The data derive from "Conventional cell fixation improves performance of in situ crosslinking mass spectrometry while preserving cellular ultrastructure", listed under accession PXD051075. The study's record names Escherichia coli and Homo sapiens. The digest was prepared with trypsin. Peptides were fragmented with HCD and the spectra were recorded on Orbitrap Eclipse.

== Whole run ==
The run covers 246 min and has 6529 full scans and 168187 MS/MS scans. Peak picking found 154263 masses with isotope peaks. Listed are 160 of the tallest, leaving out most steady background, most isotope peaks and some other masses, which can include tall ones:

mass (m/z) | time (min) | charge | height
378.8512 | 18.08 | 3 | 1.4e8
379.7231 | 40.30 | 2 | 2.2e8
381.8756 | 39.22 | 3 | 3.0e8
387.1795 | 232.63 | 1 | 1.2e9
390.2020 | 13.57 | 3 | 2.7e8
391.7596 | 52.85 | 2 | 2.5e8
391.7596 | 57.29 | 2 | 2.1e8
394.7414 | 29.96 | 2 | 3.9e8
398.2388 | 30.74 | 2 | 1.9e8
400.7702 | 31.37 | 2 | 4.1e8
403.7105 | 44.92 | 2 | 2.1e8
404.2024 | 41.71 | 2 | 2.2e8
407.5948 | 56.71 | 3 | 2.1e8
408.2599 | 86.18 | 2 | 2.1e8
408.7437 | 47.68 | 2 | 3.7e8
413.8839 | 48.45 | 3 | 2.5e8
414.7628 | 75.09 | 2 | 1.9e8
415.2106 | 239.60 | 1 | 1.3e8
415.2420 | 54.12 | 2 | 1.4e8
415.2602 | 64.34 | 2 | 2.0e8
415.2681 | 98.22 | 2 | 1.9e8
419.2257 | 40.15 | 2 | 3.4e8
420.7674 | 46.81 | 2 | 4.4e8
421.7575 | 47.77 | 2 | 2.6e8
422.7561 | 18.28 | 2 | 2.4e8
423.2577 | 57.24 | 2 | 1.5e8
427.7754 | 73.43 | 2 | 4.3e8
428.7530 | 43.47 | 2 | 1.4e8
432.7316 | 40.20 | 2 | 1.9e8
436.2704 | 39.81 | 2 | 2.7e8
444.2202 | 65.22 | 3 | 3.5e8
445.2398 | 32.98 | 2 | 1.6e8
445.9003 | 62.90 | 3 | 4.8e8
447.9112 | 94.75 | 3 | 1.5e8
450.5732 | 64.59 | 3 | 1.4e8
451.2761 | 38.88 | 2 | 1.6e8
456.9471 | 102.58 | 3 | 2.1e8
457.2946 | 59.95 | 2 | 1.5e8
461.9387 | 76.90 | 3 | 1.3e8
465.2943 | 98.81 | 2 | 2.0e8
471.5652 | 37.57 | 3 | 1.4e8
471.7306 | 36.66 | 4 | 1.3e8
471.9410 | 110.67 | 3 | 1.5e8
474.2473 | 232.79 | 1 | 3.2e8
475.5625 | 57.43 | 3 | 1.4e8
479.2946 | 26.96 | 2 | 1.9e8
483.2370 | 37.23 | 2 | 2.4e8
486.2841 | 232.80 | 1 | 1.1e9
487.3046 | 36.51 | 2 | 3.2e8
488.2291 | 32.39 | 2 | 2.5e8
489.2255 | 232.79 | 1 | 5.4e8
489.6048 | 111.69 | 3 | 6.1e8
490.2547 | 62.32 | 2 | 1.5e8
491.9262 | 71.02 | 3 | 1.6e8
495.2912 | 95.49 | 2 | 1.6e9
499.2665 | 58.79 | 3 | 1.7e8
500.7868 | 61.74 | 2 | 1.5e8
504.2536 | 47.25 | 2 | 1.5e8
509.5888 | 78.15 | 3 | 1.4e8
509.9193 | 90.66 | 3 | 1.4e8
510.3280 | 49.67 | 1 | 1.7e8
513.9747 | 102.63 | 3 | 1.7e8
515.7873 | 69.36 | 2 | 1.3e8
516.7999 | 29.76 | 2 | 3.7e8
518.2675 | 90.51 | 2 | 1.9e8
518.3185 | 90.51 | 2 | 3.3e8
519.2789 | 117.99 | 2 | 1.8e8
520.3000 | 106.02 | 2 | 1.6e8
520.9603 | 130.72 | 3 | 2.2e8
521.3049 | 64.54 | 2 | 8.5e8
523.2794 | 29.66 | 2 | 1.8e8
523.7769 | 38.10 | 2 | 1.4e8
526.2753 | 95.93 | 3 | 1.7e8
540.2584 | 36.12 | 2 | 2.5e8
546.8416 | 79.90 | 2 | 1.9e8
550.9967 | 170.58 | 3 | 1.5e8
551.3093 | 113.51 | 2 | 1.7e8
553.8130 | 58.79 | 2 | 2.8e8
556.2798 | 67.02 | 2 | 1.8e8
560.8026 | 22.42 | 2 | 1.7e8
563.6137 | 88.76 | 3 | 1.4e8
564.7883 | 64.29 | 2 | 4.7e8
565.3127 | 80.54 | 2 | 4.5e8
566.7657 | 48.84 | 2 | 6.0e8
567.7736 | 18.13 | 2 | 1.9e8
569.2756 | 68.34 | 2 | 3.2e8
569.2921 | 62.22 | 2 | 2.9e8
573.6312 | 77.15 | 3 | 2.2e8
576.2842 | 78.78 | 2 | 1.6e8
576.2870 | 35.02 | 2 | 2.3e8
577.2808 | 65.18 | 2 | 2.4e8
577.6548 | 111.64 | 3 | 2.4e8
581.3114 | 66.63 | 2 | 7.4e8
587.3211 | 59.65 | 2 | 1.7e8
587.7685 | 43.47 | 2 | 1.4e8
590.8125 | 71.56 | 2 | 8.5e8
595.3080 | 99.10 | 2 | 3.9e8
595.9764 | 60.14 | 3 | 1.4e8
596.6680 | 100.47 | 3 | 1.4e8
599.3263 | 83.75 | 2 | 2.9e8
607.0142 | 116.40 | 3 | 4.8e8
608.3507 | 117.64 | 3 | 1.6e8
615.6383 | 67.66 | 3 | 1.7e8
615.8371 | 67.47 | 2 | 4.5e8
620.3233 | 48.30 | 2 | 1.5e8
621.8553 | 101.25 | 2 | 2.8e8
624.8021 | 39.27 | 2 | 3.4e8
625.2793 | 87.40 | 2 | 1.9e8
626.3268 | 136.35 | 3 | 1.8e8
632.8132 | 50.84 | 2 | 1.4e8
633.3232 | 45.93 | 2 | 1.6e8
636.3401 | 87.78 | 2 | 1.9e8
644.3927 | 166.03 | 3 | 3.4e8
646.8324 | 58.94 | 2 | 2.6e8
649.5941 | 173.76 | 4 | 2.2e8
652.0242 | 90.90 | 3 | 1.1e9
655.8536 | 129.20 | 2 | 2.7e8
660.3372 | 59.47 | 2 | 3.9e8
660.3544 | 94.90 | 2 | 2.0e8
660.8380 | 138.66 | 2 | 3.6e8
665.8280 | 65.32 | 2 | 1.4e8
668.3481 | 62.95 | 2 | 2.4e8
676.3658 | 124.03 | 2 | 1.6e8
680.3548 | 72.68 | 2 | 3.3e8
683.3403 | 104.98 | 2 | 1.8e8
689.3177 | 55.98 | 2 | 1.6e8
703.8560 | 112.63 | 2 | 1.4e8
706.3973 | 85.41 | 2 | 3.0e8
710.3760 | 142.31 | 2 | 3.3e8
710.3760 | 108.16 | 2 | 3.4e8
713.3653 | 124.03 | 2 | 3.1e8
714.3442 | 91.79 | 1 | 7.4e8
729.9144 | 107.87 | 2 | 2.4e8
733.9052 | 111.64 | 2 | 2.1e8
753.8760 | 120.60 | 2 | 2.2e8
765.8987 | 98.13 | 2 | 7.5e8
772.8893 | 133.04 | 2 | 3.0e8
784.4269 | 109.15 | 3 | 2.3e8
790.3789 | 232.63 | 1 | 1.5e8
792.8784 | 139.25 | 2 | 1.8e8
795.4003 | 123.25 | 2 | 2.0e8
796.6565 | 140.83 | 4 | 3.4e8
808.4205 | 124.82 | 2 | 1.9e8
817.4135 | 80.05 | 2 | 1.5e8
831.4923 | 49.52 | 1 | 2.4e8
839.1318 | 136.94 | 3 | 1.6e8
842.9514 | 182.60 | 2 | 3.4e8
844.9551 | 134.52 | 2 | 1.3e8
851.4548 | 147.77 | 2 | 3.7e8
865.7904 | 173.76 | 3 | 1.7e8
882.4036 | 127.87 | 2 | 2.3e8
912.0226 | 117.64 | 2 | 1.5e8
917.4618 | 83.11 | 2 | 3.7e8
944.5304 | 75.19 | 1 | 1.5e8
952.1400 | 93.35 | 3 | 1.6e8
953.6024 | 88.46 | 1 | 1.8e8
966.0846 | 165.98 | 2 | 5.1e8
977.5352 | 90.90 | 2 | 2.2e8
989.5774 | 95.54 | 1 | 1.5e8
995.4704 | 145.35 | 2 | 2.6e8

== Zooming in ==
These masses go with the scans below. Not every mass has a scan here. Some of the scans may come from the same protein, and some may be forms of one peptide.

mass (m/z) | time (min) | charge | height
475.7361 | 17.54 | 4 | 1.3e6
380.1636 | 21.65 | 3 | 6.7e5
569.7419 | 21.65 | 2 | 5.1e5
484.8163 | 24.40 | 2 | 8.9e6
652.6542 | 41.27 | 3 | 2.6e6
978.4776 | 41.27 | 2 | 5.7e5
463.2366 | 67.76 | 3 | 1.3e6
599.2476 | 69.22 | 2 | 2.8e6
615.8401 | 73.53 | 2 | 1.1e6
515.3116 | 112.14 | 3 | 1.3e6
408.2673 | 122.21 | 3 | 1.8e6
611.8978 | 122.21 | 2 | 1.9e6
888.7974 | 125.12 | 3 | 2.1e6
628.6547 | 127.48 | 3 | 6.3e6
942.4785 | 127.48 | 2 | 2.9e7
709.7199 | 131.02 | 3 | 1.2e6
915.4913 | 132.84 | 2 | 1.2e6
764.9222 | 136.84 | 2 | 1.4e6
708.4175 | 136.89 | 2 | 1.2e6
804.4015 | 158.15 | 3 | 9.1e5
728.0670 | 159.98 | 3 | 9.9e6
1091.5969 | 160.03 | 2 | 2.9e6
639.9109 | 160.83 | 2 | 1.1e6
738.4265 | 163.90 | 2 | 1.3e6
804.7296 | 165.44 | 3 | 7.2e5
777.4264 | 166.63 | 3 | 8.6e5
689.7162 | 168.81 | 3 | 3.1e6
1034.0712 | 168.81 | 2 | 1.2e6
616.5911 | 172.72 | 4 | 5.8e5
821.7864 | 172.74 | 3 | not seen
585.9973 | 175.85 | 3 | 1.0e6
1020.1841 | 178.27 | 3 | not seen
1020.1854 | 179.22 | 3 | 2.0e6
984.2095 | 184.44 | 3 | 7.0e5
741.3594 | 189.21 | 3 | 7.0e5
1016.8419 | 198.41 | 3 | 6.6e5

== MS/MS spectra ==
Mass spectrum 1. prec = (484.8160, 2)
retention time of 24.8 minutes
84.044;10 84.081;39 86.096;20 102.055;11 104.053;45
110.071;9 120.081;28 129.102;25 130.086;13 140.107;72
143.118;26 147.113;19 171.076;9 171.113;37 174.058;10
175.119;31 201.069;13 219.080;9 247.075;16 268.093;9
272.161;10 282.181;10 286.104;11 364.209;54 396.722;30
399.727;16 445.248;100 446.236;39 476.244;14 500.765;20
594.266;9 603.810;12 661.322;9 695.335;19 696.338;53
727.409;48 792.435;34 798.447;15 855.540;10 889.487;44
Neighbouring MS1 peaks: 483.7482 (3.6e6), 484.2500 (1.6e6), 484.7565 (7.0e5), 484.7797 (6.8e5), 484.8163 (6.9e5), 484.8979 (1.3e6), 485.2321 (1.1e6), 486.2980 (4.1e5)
Marked peaks: 84.081 = immonium K-NH3; 129.102 = y(1)-H2O; 86.096 = immonium L/I; 147.113 = y(1); 130.086 = y(1)-NH3; 272.161 = b(3); 855.540 = y(7)
Top hit: LSARPK(+56.03)LK (very low)
From: Glutathione S-transferase P (GSTP1, P09211), if the peptide is right

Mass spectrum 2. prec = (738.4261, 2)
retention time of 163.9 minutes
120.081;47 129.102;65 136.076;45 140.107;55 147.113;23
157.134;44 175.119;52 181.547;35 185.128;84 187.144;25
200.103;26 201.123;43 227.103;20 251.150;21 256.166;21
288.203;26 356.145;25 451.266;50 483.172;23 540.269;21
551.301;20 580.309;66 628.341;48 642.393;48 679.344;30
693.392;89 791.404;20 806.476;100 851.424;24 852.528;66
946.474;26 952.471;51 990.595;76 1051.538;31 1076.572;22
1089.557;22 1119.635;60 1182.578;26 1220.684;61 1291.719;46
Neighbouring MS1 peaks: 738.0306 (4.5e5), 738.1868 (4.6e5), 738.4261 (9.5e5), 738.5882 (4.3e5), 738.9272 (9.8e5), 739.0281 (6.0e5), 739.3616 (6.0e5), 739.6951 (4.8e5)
Marked peaks: 806.476 = y(6); 693.392 = y(5); 185.128 = b(2); 990.595 = y(7); 580.309 = y(4); 1220.684 = y(9); 1119.635 = y(8); 175.119 = y(1); 451.266 = y(3); 1291.719 = y(10); 136.076 = immonium Y; 157.134 = a(2); 288.203 = y(2); 256.166 = b(3)
Top hit: LAATEK(+56.03)LLEYLR (fairly high)
From: Myb-binding protein 1A (MYBBP1A, Q9BQG0)

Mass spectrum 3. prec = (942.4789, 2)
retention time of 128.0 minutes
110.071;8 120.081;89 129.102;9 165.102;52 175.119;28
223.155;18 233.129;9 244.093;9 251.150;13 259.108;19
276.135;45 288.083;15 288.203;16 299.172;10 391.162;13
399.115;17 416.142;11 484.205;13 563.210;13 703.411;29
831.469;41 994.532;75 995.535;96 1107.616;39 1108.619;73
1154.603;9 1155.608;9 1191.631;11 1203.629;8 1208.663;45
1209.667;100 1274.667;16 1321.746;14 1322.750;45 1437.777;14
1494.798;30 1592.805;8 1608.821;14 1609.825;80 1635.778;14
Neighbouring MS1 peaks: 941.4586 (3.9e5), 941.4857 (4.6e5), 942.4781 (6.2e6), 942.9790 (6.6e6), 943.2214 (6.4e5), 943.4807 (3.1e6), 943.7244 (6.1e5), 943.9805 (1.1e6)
Marked peaks: 120.081 = immonium F; 994.532 = y(8); 1208.663 = y(10); 276.135 = b(2); 831.469 = y(7); 1107.616 = y(9); 703.411 = y(6); 175.119 = y(1); 259.108 = b(2)-NH3; 288.203 = y(2); 288.083 = internal DGD; 1321.746 = y(11); 1608.821 = y(14); 563.210 = b(5); 391.162 = b(3); 416.142 = internal QDGD; 1191.631 = y(10)-NH3; 244.093 = internal QD
Top hit: FQDGDLTLYQSNTILR (high)
From: Glutathione S-transferase P (GSTP1, P09211)

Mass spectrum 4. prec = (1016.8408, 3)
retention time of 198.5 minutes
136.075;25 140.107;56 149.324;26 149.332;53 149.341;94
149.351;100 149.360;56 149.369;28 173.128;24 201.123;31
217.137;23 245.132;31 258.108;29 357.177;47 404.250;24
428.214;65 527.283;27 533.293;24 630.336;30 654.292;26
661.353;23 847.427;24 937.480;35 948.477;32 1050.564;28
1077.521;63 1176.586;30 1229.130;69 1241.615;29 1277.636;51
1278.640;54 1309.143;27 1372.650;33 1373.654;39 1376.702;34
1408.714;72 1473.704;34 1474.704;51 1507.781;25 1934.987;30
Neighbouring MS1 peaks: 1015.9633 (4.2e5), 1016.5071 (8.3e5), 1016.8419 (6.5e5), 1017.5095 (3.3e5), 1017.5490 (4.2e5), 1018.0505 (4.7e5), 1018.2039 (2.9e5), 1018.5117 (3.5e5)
Marked peaks: 428.214 = internal LADQ; 1077.521 = y(9); 1278.640 = y(11) M+1; 1277.636 = y(11); 1376.702 = y(12); 948.477 = y(8); 245.132 = b(2); 1176.586 = y(10); 533.293 = y(5); 847.427 = y(7); 404.250 = y(4); 217.137 = a(2); 661.353 = y(6)
Top hit: MLLADQGQSWK(+56.03)EEVVTVETWQEGSLK via the M+1 peak (low)
From: Glutathione S-transferase P (GSTP1, P09211), if the peptide is right

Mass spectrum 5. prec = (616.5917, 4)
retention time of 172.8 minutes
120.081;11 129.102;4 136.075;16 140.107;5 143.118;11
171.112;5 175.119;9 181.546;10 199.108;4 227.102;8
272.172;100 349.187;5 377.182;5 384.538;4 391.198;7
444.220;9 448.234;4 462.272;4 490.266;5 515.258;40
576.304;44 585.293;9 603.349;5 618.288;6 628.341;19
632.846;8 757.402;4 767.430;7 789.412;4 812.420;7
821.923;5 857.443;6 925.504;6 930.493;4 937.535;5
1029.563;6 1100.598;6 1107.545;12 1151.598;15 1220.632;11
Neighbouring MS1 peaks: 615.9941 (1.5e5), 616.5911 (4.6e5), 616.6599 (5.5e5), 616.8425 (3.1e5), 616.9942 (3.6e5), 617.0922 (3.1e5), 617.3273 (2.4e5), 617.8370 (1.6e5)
Marked peaks: 576.304 = y(9) 2+; 136.075 = immonium Y; 1151.598 = y(9); 143.118 = a(2); 175.119 = y(1); 585.293 = y(4); 632.846 = y(10) 2+; 812.420 = y(6); 925.504 = y(7); 1100.598 = b(10); 937.535 = b(9); 171.112 = b(2); 384.538 = y(9) 3+; 448.234 = y(3)
Top hit: GLPLKDALEYVIPELNIHC(+57.02)LR (high)
From: Signal-induced proliferation-associated 1-like protein 3 (SIPA1L3, O60292)
Probable second peptide in the scan: VGGYILGEFGNLIAGDPR (3+), giving 272.172 = y(2); 377.182 = b(4); 444.220 = y(4); 490.266 = b(5); 515.258 = y(5); 603.349 = b(6); 628.341 = y(6); 789.412 = b(8); 1107.545 = b(11); 1220.632 = b(12)

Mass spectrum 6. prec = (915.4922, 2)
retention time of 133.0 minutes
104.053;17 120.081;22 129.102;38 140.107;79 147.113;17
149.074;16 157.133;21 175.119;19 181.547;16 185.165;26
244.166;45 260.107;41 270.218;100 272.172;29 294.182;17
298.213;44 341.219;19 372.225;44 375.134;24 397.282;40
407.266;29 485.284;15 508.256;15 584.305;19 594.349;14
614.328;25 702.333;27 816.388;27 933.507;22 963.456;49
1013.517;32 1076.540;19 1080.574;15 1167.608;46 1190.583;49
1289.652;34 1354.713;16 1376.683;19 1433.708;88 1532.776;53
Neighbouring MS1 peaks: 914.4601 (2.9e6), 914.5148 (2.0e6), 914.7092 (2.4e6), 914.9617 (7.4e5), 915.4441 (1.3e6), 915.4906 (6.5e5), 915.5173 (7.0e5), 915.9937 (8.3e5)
Marked peaks: 270.218 = a(2); 1433.708 = y(13); 1532.776 = y(14); 963.456 = y(8); 1190.583 = y(10); 298.213 = b(2); 397.282 = b(3); 1289.652 = y(11); 272.172 = y(2); 816.388 = y(7); 614.328 = y(5); 120.081 = immonium F; 157.133 = a(1); 1376.683 = y(12); 1076.540 = y(9); 175.119 = y(1); 485.284 = y(4)
Top hit: K(+56.03)LVGSVNLFSDENVPR (medium); else (+56.03)-KLVGSVNLFSDENVPR (very low)
From: Myb-binding protein 1A (MYBBP1A, Q9BQG0)

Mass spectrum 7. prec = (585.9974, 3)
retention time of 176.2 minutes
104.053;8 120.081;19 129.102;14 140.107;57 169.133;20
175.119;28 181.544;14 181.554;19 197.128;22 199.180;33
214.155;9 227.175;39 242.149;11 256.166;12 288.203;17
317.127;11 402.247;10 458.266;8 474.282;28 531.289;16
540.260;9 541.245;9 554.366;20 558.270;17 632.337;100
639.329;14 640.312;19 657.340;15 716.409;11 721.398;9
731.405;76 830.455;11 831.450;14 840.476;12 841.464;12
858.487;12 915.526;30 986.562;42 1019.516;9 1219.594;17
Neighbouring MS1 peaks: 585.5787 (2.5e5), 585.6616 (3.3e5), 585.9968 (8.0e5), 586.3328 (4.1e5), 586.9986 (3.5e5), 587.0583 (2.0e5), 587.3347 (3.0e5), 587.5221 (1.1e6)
Marked peaks: 632.337 = y(5); 731.405 = y(6); 986.562 = y(8); 915.526 = y(7); 175.119 = y(1); 640.312 = b(6)-NH3; 288.203 = y(2); 558.270 = b(5); 531.289 = y(4); 657.340 = b(6); 639.329 = b(6)-H2O; 256.166 = internal AK(+56.03); 841.464 = b(8); 242.149 = b(2); 317.127 = internal MGQ; 402.247 = y(3); 541.245 = b(5)-NH3; 214.155 = a(2); 540.260 = b(5)-H2O; 458.266 = y(7) 2+; 104.053 = immonium M
Top hit: QLMGQVLAK(+56.03)VTENLR (fairly high)
From: Myb-binding protein 1A (MYBBP1A, Q9BQG0)

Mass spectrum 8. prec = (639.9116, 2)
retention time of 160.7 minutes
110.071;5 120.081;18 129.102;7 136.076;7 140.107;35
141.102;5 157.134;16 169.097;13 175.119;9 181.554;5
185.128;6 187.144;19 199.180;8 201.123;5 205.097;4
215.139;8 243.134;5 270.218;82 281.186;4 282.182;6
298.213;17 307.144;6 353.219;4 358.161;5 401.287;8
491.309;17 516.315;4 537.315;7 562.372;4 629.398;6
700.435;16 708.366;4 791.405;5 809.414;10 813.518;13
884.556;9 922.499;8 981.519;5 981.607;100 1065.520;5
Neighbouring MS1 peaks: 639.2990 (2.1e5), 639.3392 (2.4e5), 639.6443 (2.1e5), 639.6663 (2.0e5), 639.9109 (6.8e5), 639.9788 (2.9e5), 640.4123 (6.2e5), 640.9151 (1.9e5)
Marked peaks: 981.607 = y(9); 270.218 = a(2); 491.309 = y(9) 2+; 298.213 = b(2); 157.134 = a(1); 700.435 = y(6); 813.518 = y(7); 169.097 = internal PA; 884.556 = y(8); 175.119 = y(1); 401.287 = y(3); 629.398 = y(5); 185.128 = internal AI; 282.182 = internal LPA; 141.102 = internal PA-CO; 516.315 = y(4); 353.219 = internal PAIA; 281.186 = b(2)-NH3
Top hit: K(+56.03)LPAIALDLLR (fairly high); else (+56.03)-KLPAIALDLLR (very low)
From: Myb-binding protein 1A (MYBBP1A, Q9BQG0)

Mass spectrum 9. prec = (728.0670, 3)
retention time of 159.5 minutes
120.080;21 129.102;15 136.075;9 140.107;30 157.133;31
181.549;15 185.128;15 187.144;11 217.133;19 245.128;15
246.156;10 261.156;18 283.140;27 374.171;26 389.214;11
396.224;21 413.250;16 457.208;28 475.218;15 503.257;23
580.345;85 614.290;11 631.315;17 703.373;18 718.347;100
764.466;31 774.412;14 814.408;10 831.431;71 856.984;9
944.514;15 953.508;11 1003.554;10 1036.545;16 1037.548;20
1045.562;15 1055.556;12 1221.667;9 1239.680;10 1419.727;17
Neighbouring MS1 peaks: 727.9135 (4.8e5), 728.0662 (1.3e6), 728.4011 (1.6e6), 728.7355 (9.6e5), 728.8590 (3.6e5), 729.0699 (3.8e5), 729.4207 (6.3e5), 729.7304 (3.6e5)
Marked peaks: 718.347 = y(7); 580.345 = b(6); 831.431 = y(8); 764.466 = b(7); 157.133 = a(2); 283.140 = internal PGQ; 374.171 = internal PFE; 503.257 = y(5); 396.224 = internal LPGQ; 120.080 = immonium F; 217.133 = internal PF-CO; 261.156 = y(3); 631.315 = y(6); 129.102 = y(1)-H2O; 245.128 = internal PF; 475.218 = internal PFET; 944.514 = y(9); 185.128 = b(2); 1045.562 = y(10); 389.214 = y(4); 614.290 = y(6)-NH3; 814.408 = y(8)-NH3
Top hit: ALPGQLK(+56.03)PFETLLSQNQGGK (fairly high)
From: Glutathione S-transferase P (GSTP1, P09211)

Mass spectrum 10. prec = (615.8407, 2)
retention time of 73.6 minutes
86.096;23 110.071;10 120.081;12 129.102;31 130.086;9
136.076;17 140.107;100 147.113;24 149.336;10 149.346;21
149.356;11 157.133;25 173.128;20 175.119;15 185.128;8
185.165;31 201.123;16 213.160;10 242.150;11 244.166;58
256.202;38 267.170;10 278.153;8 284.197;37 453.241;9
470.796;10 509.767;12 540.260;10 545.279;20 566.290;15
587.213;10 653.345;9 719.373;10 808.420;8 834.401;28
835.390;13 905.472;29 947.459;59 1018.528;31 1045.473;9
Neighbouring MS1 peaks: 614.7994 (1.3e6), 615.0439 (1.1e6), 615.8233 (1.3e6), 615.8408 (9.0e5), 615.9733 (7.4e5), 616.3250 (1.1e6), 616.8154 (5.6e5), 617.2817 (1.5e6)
Marked peaks: 1018.528 = y(8); 185.165 = a(2); 129.102 = y(1)-H2O; 834.401 = y(7); 147.113 = y(1); 86.096 = immonium L/I; 509.767 = y(8) 2+; 719.373 = y(6); 213.160 = b(2); 130.086 = y(1)-NH3; 278.153 = y(2)
Top hit: LVK(+56.03)DQEALMK (fairly high)
From: Myb-binding protein 1A (MYBBP1A, Q9BQG0)

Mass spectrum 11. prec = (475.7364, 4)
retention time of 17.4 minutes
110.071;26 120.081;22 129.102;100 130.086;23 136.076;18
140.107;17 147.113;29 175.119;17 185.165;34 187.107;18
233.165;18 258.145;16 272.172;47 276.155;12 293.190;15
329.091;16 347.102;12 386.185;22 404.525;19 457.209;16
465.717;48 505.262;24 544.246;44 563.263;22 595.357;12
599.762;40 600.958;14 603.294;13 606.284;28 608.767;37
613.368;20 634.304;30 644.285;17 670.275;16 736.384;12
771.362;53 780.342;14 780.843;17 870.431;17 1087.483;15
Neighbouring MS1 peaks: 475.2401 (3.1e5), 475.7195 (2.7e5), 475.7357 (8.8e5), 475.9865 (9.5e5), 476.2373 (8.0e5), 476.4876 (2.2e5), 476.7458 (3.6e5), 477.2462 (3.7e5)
Marked peaks: 129.102 = y(1)-H2O; 771.362 = y(6); 544.246 = y(9) 2+; 599.762 = y(10)-H2O 2+; 608.767 = y(10) 2+; 185.165 = a(2); 634.304 = y(5); 147.113 = y(1); 110.071 = immonium H; 505.262 = y(4); 130.086 = y(1)-NH3; 563.263 = y(15) 3+; 386.185 = y(6) 2+; 613.368 = b(6); 780.843 = y(14) 2+ M+1; 644.285 = y(11) 2+; 870.431 = y(7); 329.091 = internal EGC(+57.02)-H2O; 258.145 = y(2)-H2O; 1087.483 = y(9); 780.342 = y(14) 2+; 600.958 = y(16) 3+; 276.155 = y(2); 595.357 = b(6)-H2O; 347.102 = internal EGC(+57.02)
Top hit: VLKGNTAEGC(+57.02)VHETQEK (high)
From: Myb-binding protein 1A (MYBBP1A, Q9BQG0)

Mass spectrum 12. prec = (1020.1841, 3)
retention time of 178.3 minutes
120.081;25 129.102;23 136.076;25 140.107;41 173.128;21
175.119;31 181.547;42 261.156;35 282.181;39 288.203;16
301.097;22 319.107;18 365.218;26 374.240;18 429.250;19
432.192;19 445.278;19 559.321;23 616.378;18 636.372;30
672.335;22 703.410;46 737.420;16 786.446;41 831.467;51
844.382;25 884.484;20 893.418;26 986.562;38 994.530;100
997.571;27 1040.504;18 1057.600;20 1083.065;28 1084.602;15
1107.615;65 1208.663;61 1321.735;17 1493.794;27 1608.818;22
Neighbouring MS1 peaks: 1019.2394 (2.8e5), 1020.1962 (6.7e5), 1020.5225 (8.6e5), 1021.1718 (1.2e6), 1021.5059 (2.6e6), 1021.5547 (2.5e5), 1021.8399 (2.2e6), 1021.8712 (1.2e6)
Marked peaks: 994.530 = y(8); 1107.615 = y(9); 1208.663 = y(10); 831.467 = y(7); 703.410 = y(6); 282.181 = internal PK(+56.03); 175.119 = y(1); 1083.065 = y(18) 2+; 1493.794 = y(13); 893.418 = b(8); 120.081 = immonium F; 136.076 = immonium Y; 672.335 = internal PK(+56.03)FQD; 301.097 = b(3)-H2O; 1608.818 = y(14); 432.192 = b(4); 429.250 = internal PK(+56.03)F; 319.107 = b(3); 616.378 = y(5); 288.203 = y(2)
Top hit: ASC(+57.02)LYGQLPK(+56.03)FQDGDLTLYQSNTILR via the M+1 peak (fairly high)
From: Glutathione S-transferase P (GSTP1, P09211)

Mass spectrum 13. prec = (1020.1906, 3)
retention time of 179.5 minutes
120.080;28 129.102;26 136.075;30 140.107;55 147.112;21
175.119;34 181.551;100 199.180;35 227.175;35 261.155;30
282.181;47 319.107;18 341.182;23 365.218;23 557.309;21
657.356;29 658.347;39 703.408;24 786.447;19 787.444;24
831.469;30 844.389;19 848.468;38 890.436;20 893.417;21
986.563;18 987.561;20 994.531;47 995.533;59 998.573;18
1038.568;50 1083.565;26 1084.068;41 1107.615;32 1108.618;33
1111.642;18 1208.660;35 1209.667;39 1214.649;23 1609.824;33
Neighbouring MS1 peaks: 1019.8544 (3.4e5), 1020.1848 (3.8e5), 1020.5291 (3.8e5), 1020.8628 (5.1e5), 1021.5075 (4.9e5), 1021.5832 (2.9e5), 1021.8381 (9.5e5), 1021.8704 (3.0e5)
Marked peaks: 995.533 = y(8) M+1; 994.531 = y(8); 1209.667 = y(10) M+1; 1208.660 = y(10); 175.119 = y(1); 1108.618 = y(9) M+1; 1107.615 = y(9); 831.469 = y(7); 136.075 = immonium Y; 120.080 = immonium F; 703.408 = y(6); 893.417 = b(8); 557.309 = internal PK(+56.03)FQ; 319.107 = b(3)
Top hit: ASC(+57.02)LYGQLPK(+56.03)FQDGDLTLYQSNTILR via the M+1 peak (very low)
From: Glutathione S-transferase P (GSTP1, P09211), if the peptide is right

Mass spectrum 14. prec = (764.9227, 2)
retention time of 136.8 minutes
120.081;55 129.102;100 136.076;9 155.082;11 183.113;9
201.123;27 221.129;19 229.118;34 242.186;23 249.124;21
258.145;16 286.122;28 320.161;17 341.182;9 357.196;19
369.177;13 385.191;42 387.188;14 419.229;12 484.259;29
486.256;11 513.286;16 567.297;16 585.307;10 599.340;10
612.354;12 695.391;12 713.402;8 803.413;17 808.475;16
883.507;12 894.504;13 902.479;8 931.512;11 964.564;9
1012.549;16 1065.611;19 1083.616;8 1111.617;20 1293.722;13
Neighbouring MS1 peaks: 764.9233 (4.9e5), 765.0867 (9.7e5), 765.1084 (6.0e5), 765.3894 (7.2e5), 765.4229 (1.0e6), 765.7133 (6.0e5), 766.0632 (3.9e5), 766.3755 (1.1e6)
Marked peaks: 120.081 = immonium F; 894.504 = y(7); 136.076 = immonium Y
Top hit: VYSTALSSFLTK(+56.03)R (very low)
From: Myb-binding protein 1A (MYBBP1A, Q9BQG0), if the peptide is right

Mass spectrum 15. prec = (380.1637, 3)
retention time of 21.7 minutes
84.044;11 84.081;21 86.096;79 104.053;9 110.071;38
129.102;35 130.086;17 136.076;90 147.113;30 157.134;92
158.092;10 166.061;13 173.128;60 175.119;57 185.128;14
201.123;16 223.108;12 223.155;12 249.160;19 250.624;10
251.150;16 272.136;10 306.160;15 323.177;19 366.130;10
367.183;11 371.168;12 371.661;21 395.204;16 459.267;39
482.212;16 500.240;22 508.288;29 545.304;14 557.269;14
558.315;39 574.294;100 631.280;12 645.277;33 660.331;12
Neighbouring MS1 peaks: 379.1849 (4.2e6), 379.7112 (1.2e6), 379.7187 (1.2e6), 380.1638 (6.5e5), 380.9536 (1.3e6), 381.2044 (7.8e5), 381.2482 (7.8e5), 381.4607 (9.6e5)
Marked peaks: 136.076 = immonium Y; 175.119 = y(1); 110.071 = immonium H; 500.240 = y(4); 371.661 = y(6)-NH3 2+; 306.160 = y(2); 631.280 = y(5); 84.044 = immonium E-H2O; 158.092 = y(1)-NH3; 250.624 = y(4) 2+; 104.053 = immonium M
Top hit: ESYQMGHMR (high)
From: Disintegrin and metalloproteinase domain-containing protein 10 (ADAM10, O14672)

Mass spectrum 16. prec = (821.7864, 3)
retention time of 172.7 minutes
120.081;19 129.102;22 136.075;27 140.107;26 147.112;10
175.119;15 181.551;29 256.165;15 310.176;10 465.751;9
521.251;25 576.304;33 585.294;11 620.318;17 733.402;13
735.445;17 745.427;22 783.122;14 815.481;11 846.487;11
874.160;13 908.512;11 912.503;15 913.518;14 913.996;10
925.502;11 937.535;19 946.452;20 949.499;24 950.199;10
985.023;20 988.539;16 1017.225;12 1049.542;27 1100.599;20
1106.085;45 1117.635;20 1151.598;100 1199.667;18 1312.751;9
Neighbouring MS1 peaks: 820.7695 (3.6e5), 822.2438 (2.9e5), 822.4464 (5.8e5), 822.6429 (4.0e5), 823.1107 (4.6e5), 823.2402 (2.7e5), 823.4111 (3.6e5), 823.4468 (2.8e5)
Same neutral mass as scan 5, at another charge and at about the same time. Recurring here: scan 5's b(9), b(10), y(1), y(4), y(7), y(9) and y(9) 2+.
Marked peaks: 1151.598 = y(9); 576.304 = y(9) 2+; 136.075 = immonium Y; 1100.599 = b(10); 937.535 = b(9); 1199.667 = b(11); 175.119 = y(1); 585.294 = y(4); 925.502 = y(7); 1312.751 = b(12)
Top hit: GLPLKDALEYVIPELNIHC(+57.02)LR (fairly high)
From: Signal-induced proliferation-associated 1-like protein 3 (SIPA1L3, O60292)

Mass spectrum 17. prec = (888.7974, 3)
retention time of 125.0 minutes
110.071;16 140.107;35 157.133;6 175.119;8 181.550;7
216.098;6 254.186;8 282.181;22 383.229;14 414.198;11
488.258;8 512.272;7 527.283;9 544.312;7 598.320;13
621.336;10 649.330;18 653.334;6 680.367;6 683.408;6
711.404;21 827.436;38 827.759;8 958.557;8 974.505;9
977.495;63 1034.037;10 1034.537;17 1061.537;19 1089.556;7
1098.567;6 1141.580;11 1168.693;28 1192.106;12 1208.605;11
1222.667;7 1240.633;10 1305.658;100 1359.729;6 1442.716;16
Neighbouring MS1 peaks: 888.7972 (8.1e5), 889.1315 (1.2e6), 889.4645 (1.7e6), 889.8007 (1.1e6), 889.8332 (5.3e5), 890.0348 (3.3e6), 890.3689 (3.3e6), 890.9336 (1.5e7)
Marked peaks: 1305.658 = y(11); 977.495 = y(16) 2+; 827.436 = y(7); 282.181 = b(2); 711.404 = b(6); 1061.537 = y(9); 649.330 = internal PETK(+56.03)H; 1034.537 = y(17) 2+ M+1; 110.071 = immonium H; 1442.716 = y(12); 383.229 = b(3); 598.320 = b(5); 1192.106 = y(20) 2+; 414.198 = internal PTSQ; 1141.580 = y(19) 2+; 1208.605 = y(10); 1240.633 = y(21) 2+; 1034.037 = y(17) 2+; 527.283 = internal PTSQI; 974.505 = y(8); 254.186 = a(2); 488.258 = y(4); 175.119 = y(1); 1222.667 = b(10); 512.272 = internal PETK(+56.03); 1089.556 = y(18)-NH3 2+; 653.334 = y(11) 2+; 216.098 = internal SQ; 683.408 = a(6); 157.133 = a(1); 1359.729 = b(11); 680.367 = b(11) 2+
Top hit: K(+56.03)PTSQIPETK(+56.03)HPFSFPLENQAR (medium); else (+56.03)-KPTSQIPETK(+56.03)HPFSFPLENQAR (very low)
From: Myb-binding protein 1A (MYBBP1A, Q9BQG0)

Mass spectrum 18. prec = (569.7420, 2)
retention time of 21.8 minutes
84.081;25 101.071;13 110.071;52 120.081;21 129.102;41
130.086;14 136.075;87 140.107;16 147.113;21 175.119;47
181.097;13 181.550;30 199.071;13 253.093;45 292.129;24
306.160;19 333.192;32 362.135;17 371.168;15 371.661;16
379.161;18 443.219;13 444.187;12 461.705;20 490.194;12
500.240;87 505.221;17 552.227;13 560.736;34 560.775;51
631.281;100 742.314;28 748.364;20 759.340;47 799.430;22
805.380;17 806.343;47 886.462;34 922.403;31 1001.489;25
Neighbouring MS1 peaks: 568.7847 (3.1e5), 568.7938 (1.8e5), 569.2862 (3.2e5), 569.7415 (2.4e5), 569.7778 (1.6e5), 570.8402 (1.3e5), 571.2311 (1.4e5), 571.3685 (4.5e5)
Same neutral mass as scan 15, at another charge and at about the same time. Recurring here: scan 15's y(1), y(2), y(4) and y(5).
Marked peaks: 631.281 = y(5); 500.240 = y(4); 136.075 = immonium Y; 110.071 = immonium H; 175.119 = y(1); 759.340 = y(6); 560.736 = precursor-H2O 2+; 922.403 = y(7); 742.314 = y(6)-NH3; 292.129 = internal YQ; 461.705 = y(7) 2+; 306.160 = y(2); 379.161 = internal SYQ; 362.135 = b(3)-H2O; 505.221 = y(8) 2+; 371.661 = y(6)-NH3 2+; 199.071 = b(2)-H2O; 101.071 = immonium Q; 443.219 = y(3); 490.194 = b(4)-H2O
Top hit: ESYQMGHMR (high)
From: Disintegrin and metalloproteinase domain-containing protein 10 (ADAM10, O14672)

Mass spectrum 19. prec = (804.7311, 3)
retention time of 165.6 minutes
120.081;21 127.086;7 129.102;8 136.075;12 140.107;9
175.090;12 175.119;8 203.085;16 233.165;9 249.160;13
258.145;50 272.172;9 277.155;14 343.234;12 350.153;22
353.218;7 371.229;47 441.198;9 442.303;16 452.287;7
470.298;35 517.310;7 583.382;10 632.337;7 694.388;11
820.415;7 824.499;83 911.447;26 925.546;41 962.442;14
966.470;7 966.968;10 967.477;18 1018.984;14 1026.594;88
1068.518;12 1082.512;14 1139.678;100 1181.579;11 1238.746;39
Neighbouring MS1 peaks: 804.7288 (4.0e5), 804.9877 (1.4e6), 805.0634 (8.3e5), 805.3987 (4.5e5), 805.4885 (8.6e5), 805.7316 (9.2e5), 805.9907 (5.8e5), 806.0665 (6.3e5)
Marked peaks: 911.447 = y(16) 2+; 350.153 = b(3); 120.081 = immonium F; 967.477 = y(8); 203.085 = b(2); 1082.512 = y(9); 175.090 = a(2); 1181.579 = y(10); 966.968 = y(17)-NH3 2+; 441.198 = internal PDLD; 129.102 = y(1)-H2O; 517.310 = y(4); 632.337 = y(5); 966.470 = y(17)-H2O 2+; 820.415 = y(7)
Top hit: AMFLQPDLDSLVDFSTN(+0.98)NQKK (fairly high)
From: Myb-binding protein 1A (MYBBP1A, Q9BQG0)

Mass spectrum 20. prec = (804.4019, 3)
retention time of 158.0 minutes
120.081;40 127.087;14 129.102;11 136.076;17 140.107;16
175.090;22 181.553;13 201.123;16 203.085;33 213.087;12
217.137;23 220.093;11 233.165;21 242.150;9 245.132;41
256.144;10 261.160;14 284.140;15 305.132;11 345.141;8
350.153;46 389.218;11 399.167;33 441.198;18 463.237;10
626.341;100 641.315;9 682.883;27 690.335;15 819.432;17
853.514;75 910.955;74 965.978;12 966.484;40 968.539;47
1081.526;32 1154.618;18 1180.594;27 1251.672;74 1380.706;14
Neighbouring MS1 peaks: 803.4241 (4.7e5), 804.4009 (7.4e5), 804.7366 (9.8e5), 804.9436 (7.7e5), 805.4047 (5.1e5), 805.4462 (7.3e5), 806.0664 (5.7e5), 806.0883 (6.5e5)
Relative to scan 19, this peptide measures about 0.99 Da lighter. The peaks in common include scan 19's b(2) and b(3). Shifted by that mass, divided by the ion's charge: that scan's y(7) to 819.432, y(9) to 1081.526, y(10) to 1180.594, y(16) 2+ to 910.955.
Marked peaks: 910.955 = y(16) 2+; 350.153 = b(3); 120.081 = immonium F; 203.085 = b(2); 1081.526 = y(9); 1180.594 = y(10); 175.090 = a(2); 441.198 = internal PDLD; 819.432 = y(7); 1380.706 = y(12); 965.978 = y(17)-H2O 2+; 389.218 = internal FLQ; 129.102 = y(1)-H2O; 463.237 = b(4); 641.315 = internal PDLDSL
Top hit: AMFLQPDLDSLVDFSTNNQKK (fairly high)
From: Myb-binding protein 1A (MYBBP1A, Q9BQG0)

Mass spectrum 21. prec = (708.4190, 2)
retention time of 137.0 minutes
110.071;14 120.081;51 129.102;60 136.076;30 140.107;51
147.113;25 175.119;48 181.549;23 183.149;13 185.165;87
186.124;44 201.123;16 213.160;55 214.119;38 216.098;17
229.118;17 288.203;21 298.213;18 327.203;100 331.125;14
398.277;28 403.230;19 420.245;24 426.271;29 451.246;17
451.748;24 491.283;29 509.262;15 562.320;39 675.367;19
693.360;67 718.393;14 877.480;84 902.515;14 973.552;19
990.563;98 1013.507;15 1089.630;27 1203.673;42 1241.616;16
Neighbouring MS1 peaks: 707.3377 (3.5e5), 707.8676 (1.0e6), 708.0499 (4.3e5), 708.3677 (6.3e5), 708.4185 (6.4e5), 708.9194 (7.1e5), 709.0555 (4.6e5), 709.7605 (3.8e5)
Marked peaks: 327.203 = b(3); 990.563 = y(9); 185.165 = a(2); 877.480 = y(8); 693.360 = y(7); 129.102 = y(1)-H2O; 213.160 = b(2); 186.124 = internal VN-CO; 1203.673 = y(11); 562.320 = y(6); 214.119 = internal VN; 491.283 = y(5); 426.271 = b(4); 398.277 = a(4); 1089.630 = y(10); 147.113 = y(1); 420.245 = y(4); 298.213 = internal LK(+56.03)
Top hit: LVNVLK(+56.03)MAASSVK (fairly high)
From: Myb-binding protein 1A (MYBBP1A, Q9BQG0)

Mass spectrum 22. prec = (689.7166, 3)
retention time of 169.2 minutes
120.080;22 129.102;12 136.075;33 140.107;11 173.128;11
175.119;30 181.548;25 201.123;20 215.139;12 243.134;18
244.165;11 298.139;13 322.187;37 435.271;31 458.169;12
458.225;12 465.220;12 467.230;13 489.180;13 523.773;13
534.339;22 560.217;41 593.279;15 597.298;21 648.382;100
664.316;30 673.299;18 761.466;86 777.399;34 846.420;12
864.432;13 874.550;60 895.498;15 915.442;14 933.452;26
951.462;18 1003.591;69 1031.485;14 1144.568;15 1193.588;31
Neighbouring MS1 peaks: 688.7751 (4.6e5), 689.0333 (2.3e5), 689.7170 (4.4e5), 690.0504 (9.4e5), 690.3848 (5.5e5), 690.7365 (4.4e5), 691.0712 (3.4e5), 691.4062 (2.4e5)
Marked peaks: 648.382 = y(5); 761.466 = y(6); 1003.591 = y(8); 874.550 = y(7); 322.187 = y(2); 777.399 = b(7); 435.271 = y(3); 1193.588 = b(11); 664.316 = b(6); 175.119 = y(1); 933.452 = b(9)-H2O; 534.339 = y(4); 120.080 = immonium F; 597.298 = b(11) 2+; 201.123 = internal LS; 243.134 = internal LE; 951.462 = b(9); 593.279 = b(5); 864.432 = b(8); 467.230 = b(9)-H2O 2+; 523.773 = b(10)-H2O 2+; 215.139 = internal LE-CO; 465.220 = b(4); 846.420 = b(8)-H2O; 173.128 = internal LS-CO
Top hit: AQHQQALSSLELLNVLFR (high)
From: Myb-binding protein 1A (MYBBP1A, Q9BQG0)

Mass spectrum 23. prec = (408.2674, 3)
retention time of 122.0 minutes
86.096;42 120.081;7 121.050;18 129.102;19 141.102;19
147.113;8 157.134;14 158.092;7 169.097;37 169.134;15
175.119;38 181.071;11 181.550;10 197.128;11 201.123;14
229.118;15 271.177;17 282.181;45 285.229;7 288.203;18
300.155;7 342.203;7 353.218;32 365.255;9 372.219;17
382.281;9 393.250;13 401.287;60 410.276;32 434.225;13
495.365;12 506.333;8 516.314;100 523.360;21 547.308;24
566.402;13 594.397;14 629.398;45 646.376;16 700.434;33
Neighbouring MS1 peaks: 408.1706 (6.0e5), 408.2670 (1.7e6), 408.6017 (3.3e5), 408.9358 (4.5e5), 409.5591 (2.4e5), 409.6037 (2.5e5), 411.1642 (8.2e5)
Against scan 8, the neutral mass is about 56.03 Da lighter. The peaks in common include scan 8's y(1), y(3), y(4), y(5) and y(6).
Marked peaks: 516.314 = y(4); 401.287 = y(3); 629.398 = y(5); 282.181 = internal LPA; 86.096 = immonium L/I; 175.119 = y(1); 169.097 = internal PA; 700.434 = y(6); 410.276 = b(4); 353.218 = internal PAIA; 523.360 = b(5); 141.102 = internal PA-CO; 288.203 = y(2); 271.177 = y(2)-NH3; 229.118 = internal LD; 594.397 = b(6); 201.123 = internal LD-CO; 393.250 = b(4)-NH3; 566.402 = a(6); 495.365 = a(5); 197.128 = b(4)-NH3 2+; 382.281 = a(4); 506.333 = b(5)-NH3; 158.092 = y(1)-NH3; 300.155 = internal ALD; 342.203 = internal LDL
Top hit: KLPAIALDLLR (high)
From: Myb-binding protein 1A (MYBBP1A, Q9BQG0)

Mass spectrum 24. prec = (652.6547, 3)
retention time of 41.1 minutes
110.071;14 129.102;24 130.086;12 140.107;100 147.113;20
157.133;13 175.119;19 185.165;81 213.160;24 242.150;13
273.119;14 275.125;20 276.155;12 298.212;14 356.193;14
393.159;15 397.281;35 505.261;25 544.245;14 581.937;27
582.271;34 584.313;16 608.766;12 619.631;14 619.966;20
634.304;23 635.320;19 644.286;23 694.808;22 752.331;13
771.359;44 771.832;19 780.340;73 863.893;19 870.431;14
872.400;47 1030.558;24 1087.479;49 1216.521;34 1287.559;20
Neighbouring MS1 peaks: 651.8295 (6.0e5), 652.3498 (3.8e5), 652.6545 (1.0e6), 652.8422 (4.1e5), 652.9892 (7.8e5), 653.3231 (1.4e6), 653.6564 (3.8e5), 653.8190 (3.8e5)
Compared with scan 11, the neutral mass is about 56.03 Da heavier. Recurring here: scan 11's y(5), y(6), y(7), y(9), y(9) 2+, y(10) 2+, y(11) 2+ and y(14) 2+. Moved by the same mass, divided by the ion's charge: scan 11's y(15) 3+ to 581.937, y(16) 3+ to 619.631.
Marked peaks: 185.165 = a(2); 780.340 = y(14) 2+; 1087.479 = y(9); 872.400 = y(15) 2+; 771.359 = y(6); 397.281 = b(3); 582.271 = y(15) 3+ M+1; 1216.521 = y(10); 581.937 = y(15) 3+; 505.261 = y(4); 213.160 = b(2); 129.102 = y(1)-H2O; 644.286 = y(11) 2+; 634.304 = y(5); 694.808 = y(12) 2+; 1287.559 = y(11); 147.113 = y(1); 619.966 = y(16) 3+ M+1; 771.832 = y(14)-NH3 2+; 863.893 = y(15)-NH3 2+; 273.119 = internal GNT; 870.431 = y(7); 298.212 = internal LK(+56.03); 544.245 = y(9) 2+; 356.193 = internal K(+56.03)GN; 110.071 = immonium H; 619.631 = y(16) 3+; 242.150 = internal K(+56.03)G; 608.766 = y(10) 2+; 276.155 = y(2); 130.086 = y(1)-NH3
Top hit: VLK(+56.03)GNTAEGC(+57.02)VHETQEK (fairly high)
From: Myb-binding protein 1A (MYBBP1A, Q9BQG0)

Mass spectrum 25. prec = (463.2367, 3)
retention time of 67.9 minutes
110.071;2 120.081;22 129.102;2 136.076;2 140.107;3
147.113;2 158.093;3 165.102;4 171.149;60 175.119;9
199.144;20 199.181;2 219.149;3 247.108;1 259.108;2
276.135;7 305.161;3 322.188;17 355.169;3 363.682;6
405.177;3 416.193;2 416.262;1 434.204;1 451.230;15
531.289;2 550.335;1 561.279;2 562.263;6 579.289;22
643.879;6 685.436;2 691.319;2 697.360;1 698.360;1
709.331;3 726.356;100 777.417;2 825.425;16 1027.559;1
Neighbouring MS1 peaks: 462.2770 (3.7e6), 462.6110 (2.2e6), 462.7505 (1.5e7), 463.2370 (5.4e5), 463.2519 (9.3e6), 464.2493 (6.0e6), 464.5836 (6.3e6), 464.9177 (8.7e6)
Marked peaks: 175.119 = y(1); 158.093 = y(1)-NH3; 136.076 = immonium Y; 110.071 = immonium H; 531.289 = y(5); 416.262 = y(4)
Top hit: QYSIEHVDLGAR (fairly high)
From: Signal-induced proliferation-associated 1-like protein 3 (SIPA1L3, O60292)
Probable second peptide in the scan: VVFQEFR (2+), giving 199.144 = b(2); 322.188 = y(2); 451.230 = y(3); 579.289 = y(4); 726.356 = y(5); 825.425 = y(6)

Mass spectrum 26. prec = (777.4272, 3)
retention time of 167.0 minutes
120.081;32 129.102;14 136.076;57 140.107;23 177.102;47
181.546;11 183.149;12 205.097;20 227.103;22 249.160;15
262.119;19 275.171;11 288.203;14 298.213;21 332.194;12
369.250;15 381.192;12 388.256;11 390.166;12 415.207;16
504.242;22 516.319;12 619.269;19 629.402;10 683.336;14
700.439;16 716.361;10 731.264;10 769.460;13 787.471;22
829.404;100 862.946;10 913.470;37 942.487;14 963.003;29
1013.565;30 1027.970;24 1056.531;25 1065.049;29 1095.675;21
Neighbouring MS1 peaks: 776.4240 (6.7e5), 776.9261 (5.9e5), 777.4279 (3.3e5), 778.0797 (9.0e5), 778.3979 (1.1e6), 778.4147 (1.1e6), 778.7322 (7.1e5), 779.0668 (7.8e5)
Marked peaks: 136.076 = immonium Y; 120.081 = immonium F; 1013.565 = b(9); 787.471 = b(7); 504.242 = y(5); 298.213 = b(2); 700.439 = b(6); 369.250 = b(3); 769.460 = b(7)-H2O; 332.194 = y(3); 390.166 = internal PEY; 516.319 = b(4); 275.171 = y(2); 629.402 = b(5); 716.361 = internal PEYVNL
Top hit: LK(+56.03)AFLASPEYVNLPINGN(+0.98)GKQ (very low); else LK(+56.03)AFLASPEYVNLPINGNGKQ via the M+1 peak (very low)
From: Glutathione S-transferase P (GSTP1, P09211), if the peptide is right

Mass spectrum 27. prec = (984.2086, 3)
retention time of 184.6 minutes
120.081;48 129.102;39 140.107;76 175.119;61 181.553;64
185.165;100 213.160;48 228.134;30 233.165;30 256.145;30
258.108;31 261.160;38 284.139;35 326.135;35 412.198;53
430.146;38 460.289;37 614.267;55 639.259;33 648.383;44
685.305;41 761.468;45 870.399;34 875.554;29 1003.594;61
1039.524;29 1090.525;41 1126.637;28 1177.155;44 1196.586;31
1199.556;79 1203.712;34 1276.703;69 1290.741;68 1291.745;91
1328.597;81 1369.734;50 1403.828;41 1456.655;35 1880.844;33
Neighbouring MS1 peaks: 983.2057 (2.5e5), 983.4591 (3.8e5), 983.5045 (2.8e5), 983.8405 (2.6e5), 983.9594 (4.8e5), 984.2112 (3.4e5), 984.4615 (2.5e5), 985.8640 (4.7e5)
Marked peaks: 185.165 = a(2); 1291.745 = y(11) M+1; 1276.703 = y(22) 2+; 1290.741 = y(11); 1003.594 = y(8); 175.119 = y(1); 1369.734 = y(24) 2+; 120.081 = immonium F; 213.160 = b(2); 761.468 = y(6); 648.383 = y(5); 1177.155 = y(20) 2+; 1403.828 = y(12); 1203.712 = y(10); 258.108 = internal GEA; 1126.637 = y(19) 2+
Top hit: VLGEAQTK(+57.02)AQHQQALSSLELLNVLFR (very low); else VLGEAQTKAQH(+57.02)QQALSSLELLNVLFR (very low)
From: Myb-binding protein 1A (MYBBP1A, Q9BQG0), if the peptide is right

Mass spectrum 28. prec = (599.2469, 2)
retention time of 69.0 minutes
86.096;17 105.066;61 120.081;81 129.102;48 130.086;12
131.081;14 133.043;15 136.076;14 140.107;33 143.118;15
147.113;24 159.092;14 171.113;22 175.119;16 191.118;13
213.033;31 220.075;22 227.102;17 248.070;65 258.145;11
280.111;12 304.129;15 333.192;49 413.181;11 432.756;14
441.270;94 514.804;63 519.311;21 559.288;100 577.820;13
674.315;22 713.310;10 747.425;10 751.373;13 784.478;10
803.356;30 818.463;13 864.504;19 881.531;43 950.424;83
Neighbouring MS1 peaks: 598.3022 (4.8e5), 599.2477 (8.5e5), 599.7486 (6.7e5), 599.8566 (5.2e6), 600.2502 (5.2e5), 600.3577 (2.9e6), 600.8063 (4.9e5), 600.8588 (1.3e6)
Marked peaks: 559.288 = y(4); 950.424 = y(7); 120.081 = immonium F; 248.070 = b(2); 333.192 = y(2); 129.102 = y(1)-H2O; 803.356 = y(6); 147.113 = y(1); 220.075 = a(2); 674.315 = y(5); 227.102 = internal PE; 133.043 = immonium C(cam); 159.092 = immonium W; 130.086 = y(1)-NH3; 413.181 = internal PEW
Top hit: SC(+57.02)FEDPEWK (high)
From: Myb-binding protein 1A (MYBBP1A, Q9BQG0)

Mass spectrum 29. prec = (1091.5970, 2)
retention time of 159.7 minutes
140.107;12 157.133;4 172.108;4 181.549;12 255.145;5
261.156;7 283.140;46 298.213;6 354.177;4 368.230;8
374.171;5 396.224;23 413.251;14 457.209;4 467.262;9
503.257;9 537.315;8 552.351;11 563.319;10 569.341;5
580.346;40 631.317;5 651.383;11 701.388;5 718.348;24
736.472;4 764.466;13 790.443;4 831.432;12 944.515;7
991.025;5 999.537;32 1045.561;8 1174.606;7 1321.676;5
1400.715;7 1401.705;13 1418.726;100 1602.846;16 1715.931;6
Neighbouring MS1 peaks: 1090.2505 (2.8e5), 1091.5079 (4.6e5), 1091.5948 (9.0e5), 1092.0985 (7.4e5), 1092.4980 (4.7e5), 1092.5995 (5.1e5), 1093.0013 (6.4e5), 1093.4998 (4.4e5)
The same neutral mass as scan 9, in a different charge state and at about the same time. Recurring here: that scan's b(7), y(3), y(5), y(6), y(7), y(8), y(9) and y(10).
Marked peaks: 1418.726 = y(13); 283.140 = internal PGQ; 580.346 = b(6); 999.537 = y(18) 2+; 718.348 = y(7); 396.224 = internal LPGQ; 1602.846 = y(14); 764.466 = b(7); 1401.705 = y(13)-NH3; 831.432 = y(8); 552.351 = a(6); 563.319 = b(6)-NH3; 467.262 = b(5); 503.257 = y(5); 1045.561 = y(10); 944.515 = y(9); 1400.715 = y(13)-H2O; 1174.606 = y(11); 261.156 = y(3); 298.213 = internal LK(+56.03); 1715.931 = y(15); 991.025 = y(18)-NH3 2+; 374.171 = internal PFE; 631.317 = y(6); 1321.676 = y(12); 701.388 = internal PFETLL; 736.472 = a(7); 157.133 = a(2)
Top hit: ALPGQLK(+56.03)PFETLLSQNQGGK (fairly high)
From: Glutathione S-transferase P (GSTP1, P09211)

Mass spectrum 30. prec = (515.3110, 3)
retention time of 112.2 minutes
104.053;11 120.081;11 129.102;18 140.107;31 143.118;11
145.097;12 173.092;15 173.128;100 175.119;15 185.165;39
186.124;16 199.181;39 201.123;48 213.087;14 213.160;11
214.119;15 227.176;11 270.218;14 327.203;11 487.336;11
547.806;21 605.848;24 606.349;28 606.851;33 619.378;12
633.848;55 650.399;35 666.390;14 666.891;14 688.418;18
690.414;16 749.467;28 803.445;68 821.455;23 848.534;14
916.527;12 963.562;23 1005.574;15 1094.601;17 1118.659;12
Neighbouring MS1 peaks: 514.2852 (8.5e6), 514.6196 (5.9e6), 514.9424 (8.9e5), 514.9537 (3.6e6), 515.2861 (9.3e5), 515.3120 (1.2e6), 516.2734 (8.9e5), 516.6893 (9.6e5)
Compared with scan 21, this peptide measures about 128.09 Da heavier. Shared peaks include scan 21's b(2) and b(3). Moved by the same mass: that scan's y(5) to 619.378 (y(6) here), y(6) to 690.414 (y(7) here), y(7) to 821.455 (y(8) here), y(8) to 1005.574 (y(9) here), y(9) to 1118.659 (y(10) here).
Marked peaks: 803.445 = y(8)-H2O; 185.165 = a(2); 821.455 = y(8); 129.102 = y(1)-H2O; 690.414 = y(7); 1005.574 = y(9); 666.891 = y(12) 2+ M+1; 666.390 = y(12) 2+; 1118.659 = y(10); 619.378 = y(6); 213.160 = b(2); 104.053 = immonium M; 327.203 = b(3)
Top hit: LVNVLK(+56.03)MAASSVKK (fairly high)
From: Myb-binding protein 1A (MYBBP1A, Q9BQG0)

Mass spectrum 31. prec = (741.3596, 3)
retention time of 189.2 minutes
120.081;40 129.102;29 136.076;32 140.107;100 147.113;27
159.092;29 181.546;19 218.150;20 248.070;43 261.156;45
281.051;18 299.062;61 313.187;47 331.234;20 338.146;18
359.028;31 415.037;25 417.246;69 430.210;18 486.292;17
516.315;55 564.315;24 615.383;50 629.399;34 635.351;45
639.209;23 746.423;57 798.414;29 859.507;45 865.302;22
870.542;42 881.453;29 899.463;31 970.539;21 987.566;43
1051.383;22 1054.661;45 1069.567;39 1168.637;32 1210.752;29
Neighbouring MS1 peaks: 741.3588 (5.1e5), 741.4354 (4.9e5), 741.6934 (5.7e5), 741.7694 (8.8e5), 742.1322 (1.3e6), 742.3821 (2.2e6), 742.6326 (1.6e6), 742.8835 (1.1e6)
Marked peaks: 746.423 = y(7); 615.383 = y(6); 859.507 = y(8); 987.566 = y(9); 248.070 = b(2); 120.081 = immonium F; 159.092 = immonium W; 129.102 = y(1)-H2O; 147.113 = y(1); 639.209 = b(5); 865.302 = b(7); 1051.383 = b(8); 970.539 = y(9)-NH3; 218.150 = y(2); 331.234 = y(3); 430.210 = internal QLMG
Top hit: SC(+57.02)FEDPEWK(+56.03)QLMGQVLAK (fairly high)
From: Myb-binding protein 1A (MYBBP1A, Q9BQG0)

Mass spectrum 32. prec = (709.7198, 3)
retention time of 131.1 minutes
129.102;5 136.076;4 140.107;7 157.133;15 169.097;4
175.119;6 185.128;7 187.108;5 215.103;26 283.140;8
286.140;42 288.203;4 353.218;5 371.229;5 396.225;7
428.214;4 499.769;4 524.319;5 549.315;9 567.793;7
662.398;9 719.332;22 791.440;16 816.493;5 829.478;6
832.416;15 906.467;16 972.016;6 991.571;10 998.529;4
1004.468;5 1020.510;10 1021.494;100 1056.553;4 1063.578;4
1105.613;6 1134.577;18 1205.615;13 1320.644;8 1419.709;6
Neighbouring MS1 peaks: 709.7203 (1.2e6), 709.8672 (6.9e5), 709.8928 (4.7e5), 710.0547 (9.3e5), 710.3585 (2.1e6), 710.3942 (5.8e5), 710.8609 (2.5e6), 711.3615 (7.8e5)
Marked peaks: 719.332 = y(7); 832.416 = y(8); 157.133 = a(2); 185.128 = b(2); 972.016 = y(18) 2+; 1419.709 = y(13); 129.102 = y(1)-H2O; 187.108 = y(2)-NH3
Top hit: ALPGQLKPFETLLSQN(+0.98)QGGK (low); else ALPGQLKPFETLLSQ(+0.98)NQGGK (very low)
From: Glutathione S-transferase P (GSTP1, P09211), if the peptide is right

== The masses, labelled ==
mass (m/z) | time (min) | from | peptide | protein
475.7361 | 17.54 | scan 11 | VLKGNTAEGC(+57.02)VHETQEK | MYBBP1A
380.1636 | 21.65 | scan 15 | ESYQMGHMR | ADAM10
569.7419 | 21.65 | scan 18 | ESYQMGHMR | ADAM10
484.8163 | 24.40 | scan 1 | LSARPK(+56.03)LK (only a guess) | GSTP1, if the peptide is right
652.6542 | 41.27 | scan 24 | VLK(+56.03)GNTAEGC(+57.02)VHETQEK | MYBBP1A
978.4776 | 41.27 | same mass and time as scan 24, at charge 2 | VLK(+56.03)GNTAEGC(+57.02)VHETQEK | MYBBP1A
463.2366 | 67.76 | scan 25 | QYSIEHVDLGAR | SIPA1L3
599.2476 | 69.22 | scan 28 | SC(+57.02)FEDPEWK | MYBBP1A
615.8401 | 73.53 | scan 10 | LVK(+56.03)DQEALMK | MYBBP1A
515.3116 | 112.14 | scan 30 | LVNVLK(+56.03)MAASSVKK | MYBBP1A
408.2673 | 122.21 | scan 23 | KLPAIALDLLR | MYBBP1A
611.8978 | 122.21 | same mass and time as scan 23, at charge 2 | KLPAIALDLLR | MYBBP1A
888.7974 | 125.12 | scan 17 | K(+56.03)PTSQIPETK(+56.03)HPFSFPLENQAR (site uncertain) | MYBBP1A
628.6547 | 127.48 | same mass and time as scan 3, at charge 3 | FQDGDLTLYQSNTILR | GSTP1
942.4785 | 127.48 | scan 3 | FQDGDLTLYQSNTILR | GSTP1
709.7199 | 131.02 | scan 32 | ALPGQLKPFETLLSQN(+0.98)QGGK (only a guess) | GSTP1, if the peptide is right
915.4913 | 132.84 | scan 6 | K(+56.03)LVGSVNLFSDENVPR (site uncertain) | MYBBP1A
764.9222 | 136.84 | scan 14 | VYSTALSSFLTK(+56.03)R (only a guess) | MYBBP1A, if the peptide is right
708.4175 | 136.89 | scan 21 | LVNVLK(+56.03)MAASSVK | MYBBP1A
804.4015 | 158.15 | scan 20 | AMFLQPDLDSLVDFSTNNQKK | MYBBP1A
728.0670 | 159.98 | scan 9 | ALPGQLK(+56.03)PFETLLSQNQGGK | GSTP1
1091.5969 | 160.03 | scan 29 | ALPGQLK(+56.03)PFETLLSQNQGGK | GSTP1
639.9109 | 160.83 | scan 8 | K(+56.03)LPAIALDLLR (site uncertain) | MYBBP1A
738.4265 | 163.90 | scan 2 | LAATEK(+56.03)LLEYLR | MYBBP1A
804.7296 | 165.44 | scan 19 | AMFLQPDLDSLVDFSTN(+0.98)NQKK | MYBBP1A
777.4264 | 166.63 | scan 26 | LK(+56.03)AFLASPEYVNLPINGN(+0.98)GKQ (only a guess) | GSTP1, if the peptide is right
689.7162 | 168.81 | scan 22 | AQHQQALSSLELLNVLFR | MYBBP1A
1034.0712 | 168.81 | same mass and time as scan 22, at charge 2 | AQHQQALSSLELLNVLFR | MYBBP1A
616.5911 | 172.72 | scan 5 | GLPLKDALEYVIPELNIHC(+57.02)LR | SIPA1L3
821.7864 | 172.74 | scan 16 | GLPLKDALEYVIPELNIHC(+57.02)LR | SIPA1L3
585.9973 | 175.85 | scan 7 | QLMGQVLAK(+56.03)VTENLR | MYBBP1A
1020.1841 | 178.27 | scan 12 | ASC(+57.02)LYGQLPK(+56.03)FQDGDLTLYQSNTILR via the M+1 peak | GSTP1
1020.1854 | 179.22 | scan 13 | ASC(+57.02)LYGQLPK(+56.03)FQDGDLTLYQSNTILR via the M+1 peak (only a guess) | GSTP1, if the peptide is right
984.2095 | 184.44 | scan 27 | VLGEAQTK(+57.02)AQHQQALSSLELLNVLFR (only a guess) | MYBBP1A, if the peptide is right
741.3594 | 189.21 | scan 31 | SC(+57.02)FEDPEWK(+56.03)QLMGQVLAK | MYBBP1A
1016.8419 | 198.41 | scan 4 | MLLADQGQSWK(+56.03)EEVVTVETWQEGSLK via the M+1 peak (only a guess) | GSTP1, if the peptide is right

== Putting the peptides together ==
- Scans 2, 6, 7, 8, 10, 11, 17, 19, 20, 21, 22, 23, 24, 28, 30 and 31: 13 peptides of Myb-binding protein 1A (MYBBP1A, Q9BQG0). These scans cover residues 51-62, 149-158, 231-260, 263-273, 412-432, 489-510, 933-949, 1045-1068 and 1077-1094 of its 1328 residues. Scans 14 and 27 may belong here too.
- Scans 3, 9, 12 and 29: 3 peptides of Glutathione S-transferase P (GSTP1, P09211). These scans cover residues 46-71 and 122-141 of its 210 residues. Scans 1, 4, 13, 26 and 32 may belong here too.
- Scans 5, 16 and 25: 2 peptides of Signal-induced proliferation-associated 1-like protein 3 (SIPA1L3, O60292). These scans cover residues 491-502 and 579-599 of its 1781 residues.